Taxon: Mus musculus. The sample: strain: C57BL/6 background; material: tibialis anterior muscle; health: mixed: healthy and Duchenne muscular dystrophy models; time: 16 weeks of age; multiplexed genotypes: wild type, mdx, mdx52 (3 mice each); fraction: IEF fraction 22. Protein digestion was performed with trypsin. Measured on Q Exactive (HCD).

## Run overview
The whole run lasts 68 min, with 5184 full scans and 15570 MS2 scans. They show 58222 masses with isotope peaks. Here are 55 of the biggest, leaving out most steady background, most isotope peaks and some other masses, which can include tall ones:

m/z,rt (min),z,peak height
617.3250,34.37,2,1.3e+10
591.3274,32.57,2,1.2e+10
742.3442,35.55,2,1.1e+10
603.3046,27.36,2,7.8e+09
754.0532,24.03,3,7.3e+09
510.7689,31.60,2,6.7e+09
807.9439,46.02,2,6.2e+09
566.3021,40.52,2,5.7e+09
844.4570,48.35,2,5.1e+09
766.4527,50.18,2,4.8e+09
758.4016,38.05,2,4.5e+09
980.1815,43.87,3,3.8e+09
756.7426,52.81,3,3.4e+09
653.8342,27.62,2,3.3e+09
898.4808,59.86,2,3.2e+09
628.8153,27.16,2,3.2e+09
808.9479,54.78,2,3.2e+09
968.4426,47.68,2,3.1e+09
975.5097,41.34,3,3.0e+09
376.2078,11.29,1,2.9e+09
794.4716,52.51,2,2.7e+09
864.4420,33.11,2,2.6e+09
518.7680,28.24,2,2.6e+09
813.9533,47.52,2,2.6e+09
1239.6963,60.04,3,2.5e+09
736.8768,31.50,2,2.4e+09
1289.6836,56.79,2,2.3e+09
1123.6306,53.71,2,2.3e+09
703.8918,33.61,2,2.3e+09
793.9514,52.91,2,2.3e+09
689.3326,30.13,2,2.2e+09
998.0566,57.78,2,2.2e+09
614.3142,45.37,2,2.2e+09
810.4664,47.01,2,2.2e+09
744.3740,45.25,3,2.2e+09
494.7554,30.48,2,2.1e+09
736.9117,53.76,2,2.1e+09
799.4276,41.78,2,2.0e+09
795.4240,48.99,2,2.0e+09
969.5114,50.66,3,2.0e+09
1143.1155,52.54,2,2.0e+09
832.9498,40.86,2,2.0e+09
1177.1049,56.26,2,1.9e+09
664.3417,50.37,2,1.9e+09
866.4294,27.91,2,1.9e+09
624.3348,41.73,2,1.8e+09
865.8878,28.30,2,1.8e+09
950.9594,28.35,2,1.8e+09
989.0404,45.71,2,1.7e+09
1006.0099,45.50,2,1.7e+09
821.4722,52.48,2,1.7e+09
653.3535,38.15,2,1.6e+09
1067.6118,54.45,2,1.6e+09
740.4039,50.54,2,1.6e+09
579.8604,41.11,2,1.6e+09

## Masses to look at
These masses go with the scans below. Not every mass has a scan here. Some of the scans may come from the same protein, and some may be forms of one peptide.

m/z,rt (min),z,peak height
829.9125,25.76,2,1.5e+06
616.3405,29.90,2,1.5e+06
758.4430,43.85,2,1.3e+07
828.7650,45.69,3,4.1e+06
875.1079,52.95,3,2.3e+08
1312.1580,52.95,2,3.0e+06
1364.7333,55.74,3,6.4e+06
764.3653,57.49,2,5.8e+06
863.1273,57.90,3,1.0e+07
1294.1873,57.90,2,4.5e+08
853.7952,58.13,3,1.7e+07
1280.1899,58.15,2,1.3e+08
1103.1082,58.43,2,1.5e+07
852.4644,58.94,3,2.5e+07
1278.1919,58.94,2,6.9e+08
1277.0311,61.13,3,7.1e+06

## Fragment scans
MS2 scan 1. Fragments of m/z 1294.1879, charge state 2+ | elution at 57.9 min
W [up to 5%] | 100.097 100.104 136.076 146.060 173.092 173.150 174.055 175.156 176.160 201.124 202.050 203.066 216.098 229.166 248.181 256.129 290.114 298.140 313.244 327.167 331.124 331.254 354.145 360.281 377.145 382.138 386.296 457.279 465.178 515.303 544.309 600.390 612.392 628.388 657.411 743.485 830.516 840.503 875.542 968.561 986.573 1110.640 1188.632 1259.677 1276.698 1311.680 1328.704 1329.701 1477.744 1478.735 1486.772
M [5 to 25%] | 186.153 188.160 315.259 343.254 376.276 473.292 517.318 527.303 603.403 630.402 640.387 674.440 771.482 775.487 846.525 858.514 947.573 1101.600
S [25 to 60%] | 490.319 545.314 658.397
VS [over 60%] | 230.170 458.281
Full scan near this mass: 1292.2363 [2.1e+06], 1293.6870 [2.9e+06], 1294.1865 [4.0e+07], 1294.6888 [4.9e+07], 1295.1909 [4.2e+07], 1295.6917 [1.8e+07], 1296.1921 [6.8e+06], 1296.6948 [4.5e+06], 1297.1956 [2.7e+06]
Shortlist:
1. [TMT6plex]-IDSIISQDSAW[Dioxidation]YTATAINK[TMT6plex]	fairly confident, 90%
From: Titin (Ttn, A2ASS6)
Matched peaks: 136.08 -> Imm-Y | 173.09 -> TA internal | 201.12 -> SI internal | 203.07 -> DS internal | 216.10 -> SQ internal | 230.17 -> whole tag | 290.11 -> AW[Dioxidation] internal | 315.26 -> a1 | 331.12 -> SQD internal | 343.25 -> b1 | 354.15 -> W[Dioxidation]Y-CO internal | 376.28 -> y1 | 377.15 -> SAW[Dioxidation] internal | 382.14 -> W[Dioxidation]Y internal | 458.28 -> b2 | 473.29 -> y2-NH3 | 490.32 -> y2 | 517.32 -> a3 | 527.30 -> b3-H2O | 545.31 -> b3 | 603.40 -> y3 | 630.40 -> a4 | 640.39 -> b4-H2O | 657.41 -> y4-NH3 | 658.40 -> b4 | 674.44 -> y4 | 743.49 -> a5 | 771.48 -> b5 | 775.49 -> y5 | 830.52 -> a6 | 840.50 -> b6-H2O | 846.53 -> y6 | 858.51 -> b6 | 947.57 -> y7 | 968.56 -> b7-H2O | 986.57 -> b7 | 1101.60 -> b8 | 1110.64 -> y8 | 1188.63 -> b9 | 1259.68 -> b10 | 1311.68 -> y9-NH3 | 1328.70 -> y9 | 1329.70 -> y9 13C | 1477.74 -> b11 | 1478.74 -> b11 13C | 1486.77 -> y11

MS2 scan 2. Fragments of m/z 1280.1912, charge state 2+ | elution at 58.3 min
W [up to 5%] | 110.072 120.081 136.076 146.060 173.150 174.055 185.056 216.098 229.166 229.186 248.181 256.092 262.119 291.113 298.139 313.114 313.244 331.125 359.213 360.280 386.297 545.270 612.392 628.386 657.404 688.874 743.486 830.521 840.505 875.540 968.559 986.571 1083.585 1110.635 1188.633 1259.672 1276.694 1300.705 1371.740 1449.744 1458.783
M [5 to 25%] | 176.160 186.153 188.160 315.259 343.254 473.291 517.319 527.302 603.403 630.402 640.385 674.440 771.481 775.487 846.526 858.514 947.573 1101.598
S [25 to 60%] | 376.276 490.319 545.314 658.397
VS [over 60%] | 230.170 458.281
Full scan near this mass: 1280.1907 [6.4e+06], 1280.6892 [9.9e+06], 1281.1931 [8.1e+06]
Against scan 1, this peptide measures about 27.99 Da lighter. Recurring here: that scan's y1, y2, y3, y4, y5, y6, y7 and y8. Shifted by that mass: scan 1's b11 to 1449.74, y9 to 1300.71, y11 to 1458.78.
Shortlist:
1. [TMT6plex]-IDSIISQDSAW[Trp->Kynurenin]YTATAINK[TMT6plex]	fairly confident, 90%
From: Titin (Ttn, A2ASS6)
Matched peaks: 136.08 -> Imm-Y | 216.10 -> SQ internal | 230.17 -> whole tag | 262.12 -> AW[Trp->Kynurenin] internal | 313.11 -> SQD-H2O internal | 315.26 -> a1 | 331.13 -> SQD internal | 343.25 -> b1 | 376.28 -> y1 | 458.28 -> b2 | 473.29 -> y2-NH3 | 490.32 -> y2 | 517.32 -> a3 | 527.30 -> b3-H2O | 545.31 -> b3 | 603.40 -> y3 | 630.40 -> a4 | 640.39 -> b4-H2O | 658.40 -> b4 | 674.44 -> y4 | 743.49 -> a5 | 771.48 -> b5 | 775.49 -> y5 | 830.52 -> a6 | 840.51 -> b6-H2O | 846.53 -> y6 | 858.51 -> b6 | 947.57 -> y7 | 968.56 -> b7-H2O | 986.57 -> b7 | 1083.59 -> b8-H2O | 1101.60 -> b8 | 1110.64 -> y8 | 1188.63 -> b9 | 1259.67 -> b10 | 1300.71 -> y9 | 1371.74 -> y10 | 1449.74 -> b11 | 1458.78 -> y11

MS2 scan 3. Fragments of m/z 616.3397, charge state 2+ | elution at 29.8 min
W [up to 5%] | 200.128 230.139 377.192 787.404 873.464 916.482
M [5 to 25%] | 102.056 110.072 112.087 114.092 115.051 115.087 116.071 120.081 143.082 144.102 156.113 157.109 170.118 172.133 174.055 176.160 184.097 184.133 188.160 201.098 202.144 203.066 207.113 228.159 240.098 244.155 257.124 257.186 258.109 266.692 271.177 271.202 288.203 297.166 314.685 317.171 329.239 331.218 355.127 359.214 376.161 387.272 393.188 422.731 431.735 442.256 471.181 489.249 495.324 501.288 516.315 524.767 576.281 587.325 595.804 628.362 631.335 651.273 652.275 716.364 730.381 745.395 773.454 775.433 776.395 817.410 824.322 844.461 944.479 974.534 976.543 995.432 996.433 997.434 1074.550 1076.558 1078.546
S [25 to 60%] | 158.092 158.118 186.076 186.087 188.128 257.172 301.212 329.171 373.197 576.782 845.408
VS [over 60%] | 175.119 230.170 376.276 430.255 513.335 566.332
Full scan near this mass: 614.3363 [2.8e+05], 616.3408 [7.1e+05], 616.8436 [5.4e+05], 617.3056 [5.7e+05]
Shortlist:
1. [TMT6plex]-EK[Succinyl]EEVIR	fairly confident, 90%
From: Titin (Ttn, A2ASS6)
Matched peaks: 102.06 -> Imm-E | 112.09 -> Imm-R-NH3 | 157.11 -> y1-H2O | 158.09 -> y1-NH3 | 175.12 -> y1 | 230.17 -> whole tag | 271.18 -> y2-NH3 | 288.20 -> y2 | 331.22 -> a1 | 359.21 -> b1 | 387.27 -> y3 | 516.32 -> y4 | 587.33 -> b2 | 716.36 -> b3 | 817.41 -> a4 | 845.41 -> b4 | 873.46 -> y6 | 916.48 -> a5 | 944.48 -> b5

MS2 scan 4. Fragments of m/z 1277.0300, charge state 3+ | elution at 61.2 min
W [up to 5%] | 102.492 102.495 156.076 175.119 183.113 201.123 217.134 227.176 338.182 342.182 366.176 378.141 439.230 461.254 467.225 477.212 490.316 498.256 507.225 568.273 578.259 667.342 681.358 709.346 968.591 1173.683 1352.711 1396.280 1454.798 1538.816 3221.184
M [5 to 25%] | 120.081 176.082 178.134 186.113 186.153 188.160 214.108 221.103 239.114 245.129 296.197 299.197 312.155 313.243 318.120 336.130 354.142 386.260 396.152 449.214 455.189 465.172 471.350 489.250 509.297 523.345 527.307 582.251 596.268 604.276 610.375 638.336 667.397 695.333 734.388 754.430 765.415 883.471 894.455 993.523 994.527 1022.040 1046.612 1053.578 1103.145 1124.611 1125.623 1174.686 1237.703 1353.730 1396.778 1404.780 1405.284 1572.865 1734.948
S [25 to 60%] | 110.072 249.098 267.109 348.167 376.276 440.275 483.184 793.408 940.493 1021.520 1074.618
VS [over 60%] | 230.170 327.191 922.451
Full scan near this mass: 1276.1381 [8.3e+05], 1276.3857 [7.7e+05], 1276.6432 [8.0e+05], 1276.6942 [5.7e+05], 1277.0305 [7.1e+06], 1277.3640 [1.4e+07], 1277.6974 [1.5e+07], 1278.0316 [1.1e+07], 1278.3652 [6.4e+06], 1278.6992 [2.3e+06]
Shortlist:
1. [TMT6plex]-LILSEHEVPPFFDLK[Succinyl]PVSVDLALGESGSFK[TMT6plex]	tentative, 40%
From: Titin (Ttn, A2ASS6), if the peptide is right
Matched peaks: 110.07 -> Imm-H | 120.08 -> Imm-F | 230.17 -> whole tag | 376.28 -> y1 | 523.35 -> y2 | 610.38 -> y3 | 667.40 -> y4 | 754.43 -> y5 | 883.47 -> y6 | 940.49 -> y7 | 1053.58 -> y8 | 1124.61 -> y9 | 1237.70 -> y10 | 1538.82 -> y13 | 1734.95 -> y15

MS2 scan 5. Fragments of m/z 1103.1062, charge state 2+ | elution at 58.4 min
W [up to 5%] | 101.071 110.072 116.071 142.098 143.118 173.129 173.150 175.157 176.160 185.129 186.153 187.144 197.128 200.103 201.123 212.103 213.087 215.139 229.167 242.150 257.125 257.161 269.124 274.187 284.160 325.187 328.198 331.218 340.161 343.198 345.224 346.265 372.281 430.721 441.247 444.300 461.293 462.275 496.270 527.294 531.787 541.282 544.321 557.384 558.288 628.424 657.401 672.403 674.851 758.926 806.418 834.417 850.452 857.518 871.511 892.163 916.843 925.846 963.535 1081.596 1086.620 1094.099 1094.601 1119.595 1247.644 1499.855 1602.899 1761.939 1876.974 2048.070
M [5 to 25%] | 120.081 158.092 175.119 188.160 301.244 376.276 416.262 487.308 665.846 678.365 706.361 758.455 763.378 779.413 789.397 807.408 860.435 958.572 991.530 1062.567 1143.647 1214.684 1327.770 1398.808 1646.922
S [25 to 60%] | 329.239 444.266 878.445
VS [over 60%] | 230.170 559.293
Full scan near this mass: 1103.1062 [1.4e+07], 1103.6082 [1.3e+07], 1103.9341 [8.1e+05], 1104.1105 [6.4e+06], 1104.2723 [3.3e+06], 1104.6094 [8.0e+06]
Shortlist:
1. [TMT6plex]-VDDFTALAGQTVTLQAAVR	confident, 99%
From: Titin (Ttn, A2ASS6)
Matched peaks: 101.07 -> Imm-Q | 120.08 -> Imm-F | 158.09 -> y1-NH3 | 173.13 -> TV-CO internal | 175.12 -> y1 | 185.13 -> AL internal | 187.14 -> TL-CO internal | 197.13 -> TL-H2O internal | 200.10 -> QA internal | 201.12 -> TV internal | 215.14 -> TL internal | 230.17 -> whole tag | 242.15 -> LQ internal | 257.13 -> AGQ internal | 257.16 -> y2-NH3 | 274.19 -> y2 | 301.24 -> a1 | 325.19 -> TLQ-H2O internal | 328.20 -> y3-NH3 | 329.24 -> b1 | 343.20 -> TLQ internal | 345.22 -> y3 | 416.26 -> y4 | 444.27 -> b2 | 527.29 -> y5-NH3 | 541.28 -> b3-H2O | 544.32 -> y5 | 559.29 -> b3 | 657.40 -> y6 | 678.37 -> a4 | 706.36 -> b4 | 758.46 -> y7 | 779.41 -> a5 | 789.40 -> b5-H2O | 807.41 -> b5 | 850.45 -> a6 | 857.52 -> y8 | 860.44 -> b6-H2O | 878.45 -> b6 | 958.57 -> y9 | 963.54 -> a7 | 991.53 -> b7 | 1062.57 -> b8 | 1086.62 -> y10 | 1094.10 -> parent-H2O 2+ | 1094.60 -> parent-NH3 2+ | 1119.60 -> b9 | 1143.65 -> y11 | 1214.68 -> y12 | 1247.64 -> b10 | 1327.77 -> y13 | 1398.81 -> y14 | 1499.86 -> y15 | 1646.92 -> y16 | 1761.94 -> y17 | 1876.97 -> y18

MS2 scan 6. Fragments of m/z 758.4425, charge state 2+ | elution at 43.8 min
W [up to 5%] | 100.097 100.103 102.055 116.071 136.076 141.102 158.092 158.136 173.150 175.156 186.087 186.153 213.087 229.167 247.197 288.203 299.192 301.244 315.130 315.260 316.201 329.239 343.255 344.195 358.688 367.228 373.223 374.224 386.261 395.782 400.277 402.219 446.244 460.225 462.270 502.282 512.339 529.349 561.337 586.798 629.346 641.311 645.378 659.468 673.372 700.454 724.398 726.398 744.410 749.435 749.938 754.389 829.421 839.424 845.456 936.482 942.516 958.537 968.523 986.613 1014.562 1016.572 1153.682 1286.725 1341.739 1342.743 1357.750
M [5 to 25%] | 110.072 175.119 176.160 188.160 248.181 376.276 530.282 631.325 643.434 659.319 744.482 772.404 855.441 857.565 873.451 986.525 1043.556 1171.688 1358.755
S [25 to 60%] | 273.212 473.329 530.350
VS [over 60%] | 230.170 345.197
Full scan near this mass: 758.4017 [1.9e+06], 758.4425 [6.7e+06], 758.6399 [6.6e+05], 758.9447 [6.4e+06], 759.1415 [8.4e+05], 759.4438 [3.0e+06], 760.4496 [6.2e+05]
Shortlist:
1. [TMT6plex]-DGQELTLGPK[TMT6plex]	confident, 99%
From: Titin (Ttn, A2ASS6)
Matched peaks: 102.06 -> Imm-E | 158.09 -> GQ-CO internal | 186.09 -> GQ internal | 230.17 -> whole tag | 315.13 -> GQE internal | 345.20 -> b1 | 374.22 -> a2 | 376.28 -> y1 | 402.22 -> b2 | 473.33 -> y2 | 502.28 -> a3 | 512.34 -> y3-H2O | 530.28 -> b3 | 530.35 -> y3 | 631.33 -> a4 | 641.31 -> b4-H2O | 643.43 -> y4 | 659.32 -> b4 | 744.41 -> a5 | 744.48 -> y5 | 749.44 -> parent-H2O 2+ | 749.94 -> parent-H2O 2+ 13C | 754.39 -> b5-H2O | 772.40 -> b5 | 845.46 -> a6 | 855.44 -> b6-H2O | 857.57 -> y6 | 873.45 -> b6 | 968.52 -> b7-H2O | 986.61 -> y7 | 1043.56 -> b8 | 1153.68 -> y9-H2O | 1171.69 -> y9

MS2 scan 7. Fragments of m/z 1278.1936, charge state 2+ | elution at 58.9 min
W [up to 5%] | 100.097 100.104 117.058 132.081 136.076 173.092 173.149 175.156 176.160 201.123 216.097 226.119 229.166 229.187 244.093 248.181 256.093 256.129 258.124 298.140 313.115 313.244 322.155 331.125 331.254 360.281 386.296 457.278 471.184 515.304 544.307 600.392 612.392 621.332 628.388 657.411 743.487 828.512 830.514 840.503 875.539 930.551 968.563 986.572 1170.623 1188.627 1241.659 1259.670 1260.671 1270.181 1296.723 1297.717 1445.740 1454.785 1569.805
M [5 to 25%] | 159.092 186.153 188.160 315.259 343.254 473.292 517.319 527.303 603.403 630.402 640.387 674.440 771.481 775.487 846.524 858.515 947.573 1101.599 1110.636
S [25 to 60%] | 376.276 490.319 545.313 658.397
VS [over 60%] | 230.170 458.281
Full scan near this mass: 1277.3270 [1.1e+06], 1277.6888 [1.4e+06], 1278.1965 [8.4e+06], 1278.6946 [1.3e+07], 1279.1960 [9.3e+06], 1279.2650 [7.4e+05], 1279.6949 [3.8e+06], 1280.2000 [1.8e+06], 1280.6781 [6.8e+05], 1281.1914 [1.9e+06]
Relative to scan 2, the neutral mass is about 4.00 Da lighter. Shared peaks include that scan's y1, y2, y3, y4, y5, y6, y7 and y8. Shifted by that mass: scan 2's b11 to 1445.74, y9 to 1296.72, y11 to 1454.79.
Shortlist:
1. [TMT6plex]-IDSIISQDSAWYTATAINK[TMT6plex]	confident, 99%
From: Titin (Ttn, A2ASS6)
Matched peaks: 136.08 -> Imm-Y | 159.09 -> Imm-W | 173.09 -> TA internal | 201.12 -> SI internal | 216.10 -> SQ internal | 230.17 -> whole tag | 244.09 -> QD internal | 258.12 -> AW internal | 313.12 -> SQD-H2O internal | 315.26 -> a1 | 331.13 -> SQD internal | 343.25 -> b1 | 376.28 -> y1 | 458.28 -> b2 | 473.29 -> y2-NH3 | 490.32 -> y2 | 517.32 -> a3 | 527.30 -> b3-H2O | 545.31 -> b3 | 603.40 -> y3 | 630.40 -> a4 | 640.39 -> b4-H2O | 657.41 -> y4-NH3 | 658.40 -> b4 | 674.44 -> y4 | 743.49 -> a5 | 771.48 -> b5 | 775.49 -> y5 | 828.51 -> y6-H2O | 830.51 -> a6 | 840.50 -> b6-H2O | 846.52 -> y6 | 858.52 -> b6 | 930.55 -> y7-NH3 | 947.57 -> y7 | 968.56 -> b7-H2O | 986.57 -> b7 | 1101.60 -> b8 | 1110.64 -> y8 | 1170.62 -> b9-H2O | 1188.63 -> b9 | 1241.66 -> b10-H2O | 1259.67 -> b10 | 1260.67 -> b10 13C | 1296.72 -> y9 | 1297.72 -> y9 13C | 1445.74 -> b11 | 1454.79 -> y11 | 1569.81 -> y12

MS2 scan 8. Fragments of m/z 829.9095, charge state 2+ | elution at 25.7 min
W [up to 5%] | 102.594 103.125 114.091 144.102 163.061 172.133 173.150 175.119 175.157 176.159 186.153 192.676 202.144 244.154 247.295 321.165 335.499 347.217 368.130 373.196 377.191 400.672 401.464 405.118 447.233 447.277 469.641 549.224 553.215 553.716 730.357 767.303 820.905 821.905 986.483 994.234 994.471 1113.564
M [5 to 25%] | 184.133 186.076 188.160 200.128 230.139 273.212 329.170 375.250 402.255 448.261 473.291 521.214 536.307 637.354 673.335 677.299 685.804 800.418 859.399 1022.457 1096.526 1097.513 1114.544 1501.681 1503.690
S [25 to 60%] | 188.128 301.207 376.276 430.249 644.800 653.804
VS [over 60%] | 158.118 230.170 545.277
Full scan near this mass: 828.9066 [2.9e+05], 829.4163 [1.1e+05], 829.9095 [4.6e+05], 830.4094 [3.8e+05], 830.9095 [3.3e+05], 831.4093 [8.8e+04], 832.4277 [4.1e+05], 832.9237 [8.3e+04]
Shortlist:
1. [TMT6plex]-AEDQGQ[Deamidated]YTC[Carbamidomethyl]K[TMT6plex]	confident, 99%
From: Titin (Ttn, A2ASS6)
Matched peaks: 230.17 -> whole tag | 273.21 -> a1 | 301.21 -> b1 | 376.28 -> y1 | 402.26 -> a2 | 430.25 -> b2 | 536.31 -> y2 | 545.28 -> b3 | 637.35 -> y3 | 673.34 -> b4 | 730.36 -> b5 | 800.42 -> y4 | 820.91 -> parent-H2O 2+ | 859.40 -> b6 | 986.48 -> y6 | 994.47 -> a7 | 1022.46 -> b7 | 1096.53 -> y7-H2O | 1097.51 -> y7-NH3 | 1114.54 -> y7

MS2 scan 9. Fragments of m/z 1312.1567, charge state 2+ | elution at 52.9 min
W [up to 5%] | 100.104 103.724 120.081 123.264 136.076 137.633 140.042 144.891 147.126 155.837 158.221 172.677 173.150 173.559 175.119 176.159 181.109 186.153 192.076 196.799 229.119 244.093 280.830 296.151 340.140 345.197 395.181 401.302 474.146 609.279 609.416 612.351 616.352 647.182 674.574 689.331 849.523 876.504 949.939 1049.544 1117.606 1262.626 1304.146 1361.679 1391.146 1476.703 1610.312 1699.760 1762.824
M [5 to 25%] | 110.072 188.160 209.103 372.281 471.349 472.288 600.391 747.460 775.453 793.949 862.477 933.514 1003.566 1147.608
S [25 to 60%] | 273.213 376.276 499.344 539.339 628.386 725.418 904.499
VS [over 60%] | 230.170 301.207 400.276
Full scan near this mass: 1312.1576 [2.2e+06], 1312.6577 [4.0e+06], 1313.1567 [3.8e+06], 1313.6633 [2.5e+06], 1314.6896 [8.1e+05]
Shortlist:
1. [TMT6plex]-AVVEFEVNEDDVDAHWYK[TMT6plex]	confident, 99%
From: Titin (Ttn, A2ASS6)
Matched peaks: 110.07 -> Imm-H | 120.08 -> Imm-F | 136.08 -> Imm-Y | 181.11 -> AH-CO internal | 209.10 -> AH internal | 229.12 -> VE internal | 230.17 -> whole tag | 244.09 -> NE internal | 273.21 -> a1 | 301.21 -> b1 | 372.28 -> a2 | 376.28 -> y1 | 395.18 -> AHW internal | 400.28 -> b2 | 471.35 -> a3 | 474.15 -> NEDD internal | 499.34 -> b3 | 539.34 -> y2 | 600.39 -> a4 | 628.39 -> b4 | 689.33 -> y9 2+ | 725.42 -> y3 | 747.46 -> a5 | 775.45 -> b5 | 862.48 -> y4 | 876.50 -> a6 | 904.50 -> b6 | 933.51 -> y5 | 1003.57 -> b7 | 1117.61 -> b8 | 1147.61 -> y7 | 1262.63 -> y8 | 1361.68 -> b10 | 1476.70 -> b11

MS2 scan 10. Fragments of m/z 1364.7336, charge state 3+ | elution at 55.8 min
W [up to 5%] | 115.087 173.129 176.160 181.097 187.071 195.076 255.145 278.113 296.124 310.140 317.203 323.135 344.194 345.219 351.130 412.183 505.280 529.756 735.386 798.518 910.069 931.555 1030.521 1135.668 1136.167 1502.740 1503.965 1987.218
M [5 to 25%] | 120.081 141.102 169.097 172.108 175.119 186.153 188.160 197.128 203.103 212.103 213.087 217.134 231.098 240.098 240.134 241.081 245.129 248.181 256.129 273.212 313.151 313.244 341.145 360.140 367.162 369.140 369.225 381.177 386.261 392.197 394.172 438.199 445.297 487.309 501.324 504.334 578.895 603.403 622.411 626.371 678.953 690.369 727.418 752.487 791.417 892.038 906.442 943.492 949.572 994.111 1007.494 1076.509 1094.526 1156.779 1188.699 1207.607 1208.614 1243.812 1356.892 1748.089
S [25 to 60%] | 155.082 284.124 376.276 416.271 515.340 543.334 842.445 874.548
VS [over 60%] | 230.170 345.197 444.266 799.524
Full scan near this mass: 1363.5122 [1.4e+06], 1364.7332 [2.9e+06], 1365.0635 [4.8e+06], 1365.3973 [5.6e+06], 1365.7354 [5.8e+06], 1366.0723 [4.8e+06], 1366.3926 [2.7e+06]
Shortlist:
1. [TMT6plex]-DVVM[Oxidation]TDTSITEEQAGPGEPAAPFFISK[TMT6plex]PVVQK[TMT6plex]	confident, 99%
From: Titin (Ttn, A2ASS6)
Matched peaks: 120.08 -> Imm-F | 141.10 -> PA-CO internal | 155.08 -> GP internal | 169.10 -> PA internal | 187.07 -> GE internal | 197.13 -> PV internal | 203.10 -> TE-CO internal | 212.10 -> GPG internal | 213.09 -> TE-H2O internal | 217.13 -> PF-CO internal | 230.17 -> whole tag | 231.10 -> TE internal | 240.13 -> PAA internal | 245.13 -> PF internal | 284.12 -> PGE internal | 317.20 -> a1 | 341.15 -> GPGE internal | 345.20 -> b1 | 360.14 -> TEE internal | 376.28 -> y1 | 381.18 -> PGEP internal | 392.20 -> PFF internal | 416.27 -> a2 | 444.27 -> b2 | 445.30 -> SK[TMT6plex] internal | 487.31 -> y2-NH3 | 504.33 -> y2 | 505.28 -> PFFI internal | 515.34 -> a3 | 543.33 -> b3 | 578.90 -> y6 2+ | 603.40 -> y3 | 622.41 -> y7 2+ | 626.37 -> b4-CH4SO | 678.95 -> y8 2+ | 690.37 -> b4 | 727.42 -> b5-CH4SO | 752.49 -> y9 2+ | 791.42 -> b5 | 799.52 -> y5 | 842.45 -> b6-CH4SO | 874.55 -> y11 2+ | 906.44 -> b6 | 910.07 -> y12 2+ | 943.49 -> b7-CH4SO | 949.57 -> PFFISK[TMT6plex] internal | 994.11 -> y14 2+ | 1007.49 -> b7 | 1030.52 -> b8-CH4SO | 1076.51 -> b8-H2O | 1094.53 -> b8 | 1135.67 -> y17 2+ | 1136.17 -> y17 2+ 13C | 1156.78 -> y6 | 1207.61 -> b9 | 1208.61 -> b9 13C | 1243.81 -> y7 | 1356.89 -> y8 | 1502.74 -> b12-CH4SO | 1503.97 -> y9 | 1748.09 -> y11 | 1987.22 -> y14

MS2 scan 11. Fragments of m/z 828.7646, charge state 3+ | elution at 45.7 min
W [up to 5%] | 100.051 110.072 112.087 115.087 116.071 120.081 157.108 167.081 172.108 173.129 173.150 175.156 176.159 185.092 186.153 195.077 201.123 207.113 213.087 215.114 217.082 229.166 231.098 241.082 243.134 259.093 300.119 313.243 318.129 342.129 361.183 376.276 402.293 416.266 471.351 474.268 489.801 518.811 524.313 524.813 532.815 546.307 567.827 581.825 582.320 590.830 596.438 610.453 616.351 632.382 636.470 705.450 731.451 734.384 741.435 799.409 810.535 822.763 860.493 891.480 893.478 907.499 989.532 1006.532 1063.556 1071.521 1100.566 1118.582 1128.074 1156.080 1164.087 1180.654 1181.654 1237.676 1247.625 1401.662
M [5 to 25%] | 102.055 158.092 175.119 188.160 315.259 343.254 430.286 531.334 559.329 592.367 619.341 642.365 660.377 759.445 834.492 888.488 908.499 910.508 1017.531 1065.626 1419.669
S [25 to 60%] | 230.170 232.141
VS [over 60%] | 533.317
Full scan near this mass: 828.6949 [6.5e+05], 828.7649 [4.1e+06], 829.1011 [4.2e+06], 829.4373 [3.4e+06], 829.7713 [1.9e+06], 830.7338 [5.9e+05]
Shortlist:
1. [TMT6plex]-LSETVEETEGN[Deamidated]SFK[TMT6plex]LEGR	confident, 99%
From: Titin (Ttn, A2ASS6)
Matched peaks: 102.06 -> Imm-E | 112.09 -> Imm-R-NH3 | 120.08 -> Imm-F | 157.11 -> y1-H2O | 158.09 -> y1-NH3 | 173.13 -> TV-CO internal | 175.12 -> y1 | 201.12 -> TV internal | 213.09 -> ET-H2O internal | 215.11 -> y2-NH3 | 217.08 -> SE internal | 230.17 -> whole tag | 231.10 -> ET internal | 232.14 -> y2 | 241.08 -> EE-H2O internal | 243.13 -> LE internal | 259.09 -> EE internal | 300.12 -> SET-H2O internal | 315.26 -> a1 | 318.13 -> SET internal | 343.25 -> b1 | 361.18 -> y3 | 402.29 -> a2 | 416.27 -> y5 2+ | 430.29 -> b2 | 471.35 -> K[TMT6plex]L internal | 474.27 -> y4 | 489.80 -> y6 2+ | 524.31 -> y7-H2O 2+ | 524.81 -> y7-H2O 2+ 13C | 531.33 -> a3 | 533.32 -> y7 2+ | 559.33 -> b3 | 581.83 -> y8-H2O 2+ | 582.32 -> y8-NH3 2+ | 590.83 -> y8 2+ | 592.37 -> SFK[TMT6plex] internal | 619.34 -> y9 2+ | 632.38 -> a4 | 642.37 -> b4-H2O | 660.38 -> b4 | 705.45 -> SFK[TMT6plex]L internal | 731.45 -> a5 | 734.38 -> y11 2+ | 741.44 -> b5-H2O | 759.45 -> b5 | 822.76 -> parent-H2O 3+ | 860.49 -> a6 | 888.49 -> b6 | 989.53 -> a7 | 1017.53 -> b7 | 1065.63 -> y7 | 1071.52 -> y17 2+ | 1100.57 -> b8-H2O | 1118.58 -> b8 | 1180.65 -> y8 | 1181.65 -> y8 13C | 1237.68 -> y9 | 1247.63 -> b9 | 1401.66 -> b11-H2O | 1419.67 -> b11

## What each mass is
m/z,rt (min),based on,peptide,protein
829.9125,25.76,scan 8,[TMT6plex]-AEDQGQ[Deamidated]YTC[Carbamidomethyl]K[TMT6plex],Ttn
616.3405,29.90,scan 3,[TMT6plex]-EK[Succinyl]EEVIR,Ttn
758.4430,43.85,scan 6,[TMT6plex]-DGQELTLGPK[TMT6plex],Ttn
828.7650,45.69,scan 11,[TMT6plex]-LSETVEETEGN[Deamidated]SFK[TMT6plex]LEGR,Ttn
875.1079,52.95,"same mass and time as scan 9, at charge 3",[TMT6plex]-AVVEFEVNEDDVDAHWYK[TMT6plex],Ttn
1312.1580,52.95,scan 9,[TMT6plex]-AVVEFEVNEDDVDAHWYK[TMT6plex],Ttn
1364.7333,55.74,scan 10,[TMT6plex]-DVVM[Oxidation]TDTSITEEQAGPGEPAAPFFISK[TMT6plex]PVVQK[TMT6plex],Ttn
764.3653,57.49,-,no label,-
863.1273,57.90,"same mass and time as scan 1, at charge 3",[TMT6plex]-IDSIISQDSAW[Dioxidation]YTATAINK[TMT6plex],Ttn
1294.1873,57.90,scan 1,[TMT6plex]-IDSIISQDSAW[Dioxidation]YTATAINK[TMT6plex],Ttn
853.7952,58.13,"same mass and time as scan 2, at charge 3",[TMT6plex]-IDSIISQDSAW[Trp->Kynurenin]YTATAINK[TMT6plex],Ttn
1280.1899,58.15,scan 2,[TMT6plex]-IDSIISQDSAW[Trp->Kynurenin]YTATAINK[TMT6plex],Ttn
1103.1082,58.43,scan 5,[TMT6plex]-VDDFTALAGQTVTLQAAVR,Ttn
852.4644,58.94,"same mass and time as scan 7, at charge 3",[TMT6plex]-IDSIISQDSAWYTATAINK[TMT6plex],Ttn
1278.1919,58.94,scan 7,[TMT6plex]-IDSIISQDSAWYTATAINK[TMT6plex],Ttn
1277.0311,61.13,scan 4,[TMT6plex]-LILSEHEVPPFFDLK[Succinyl]PVSVDLALGESGSFK[TMT6plex] (only a guess),"Ttn, if the peptide is right"

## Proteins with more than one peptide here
- Scans 1, 2, 3, 5, 6, 7, 8, 9, 10 and 11: 8 peptides of Titin (Ttn, A2ASS6). These scans cover residues 1063-1094, 1623-1641, 3170-3187, 4818-4836, 5503-5512, 6534-6540, 9143-9160 and 9696-9705 of its 35213 residues. Scan 4 may belong here too.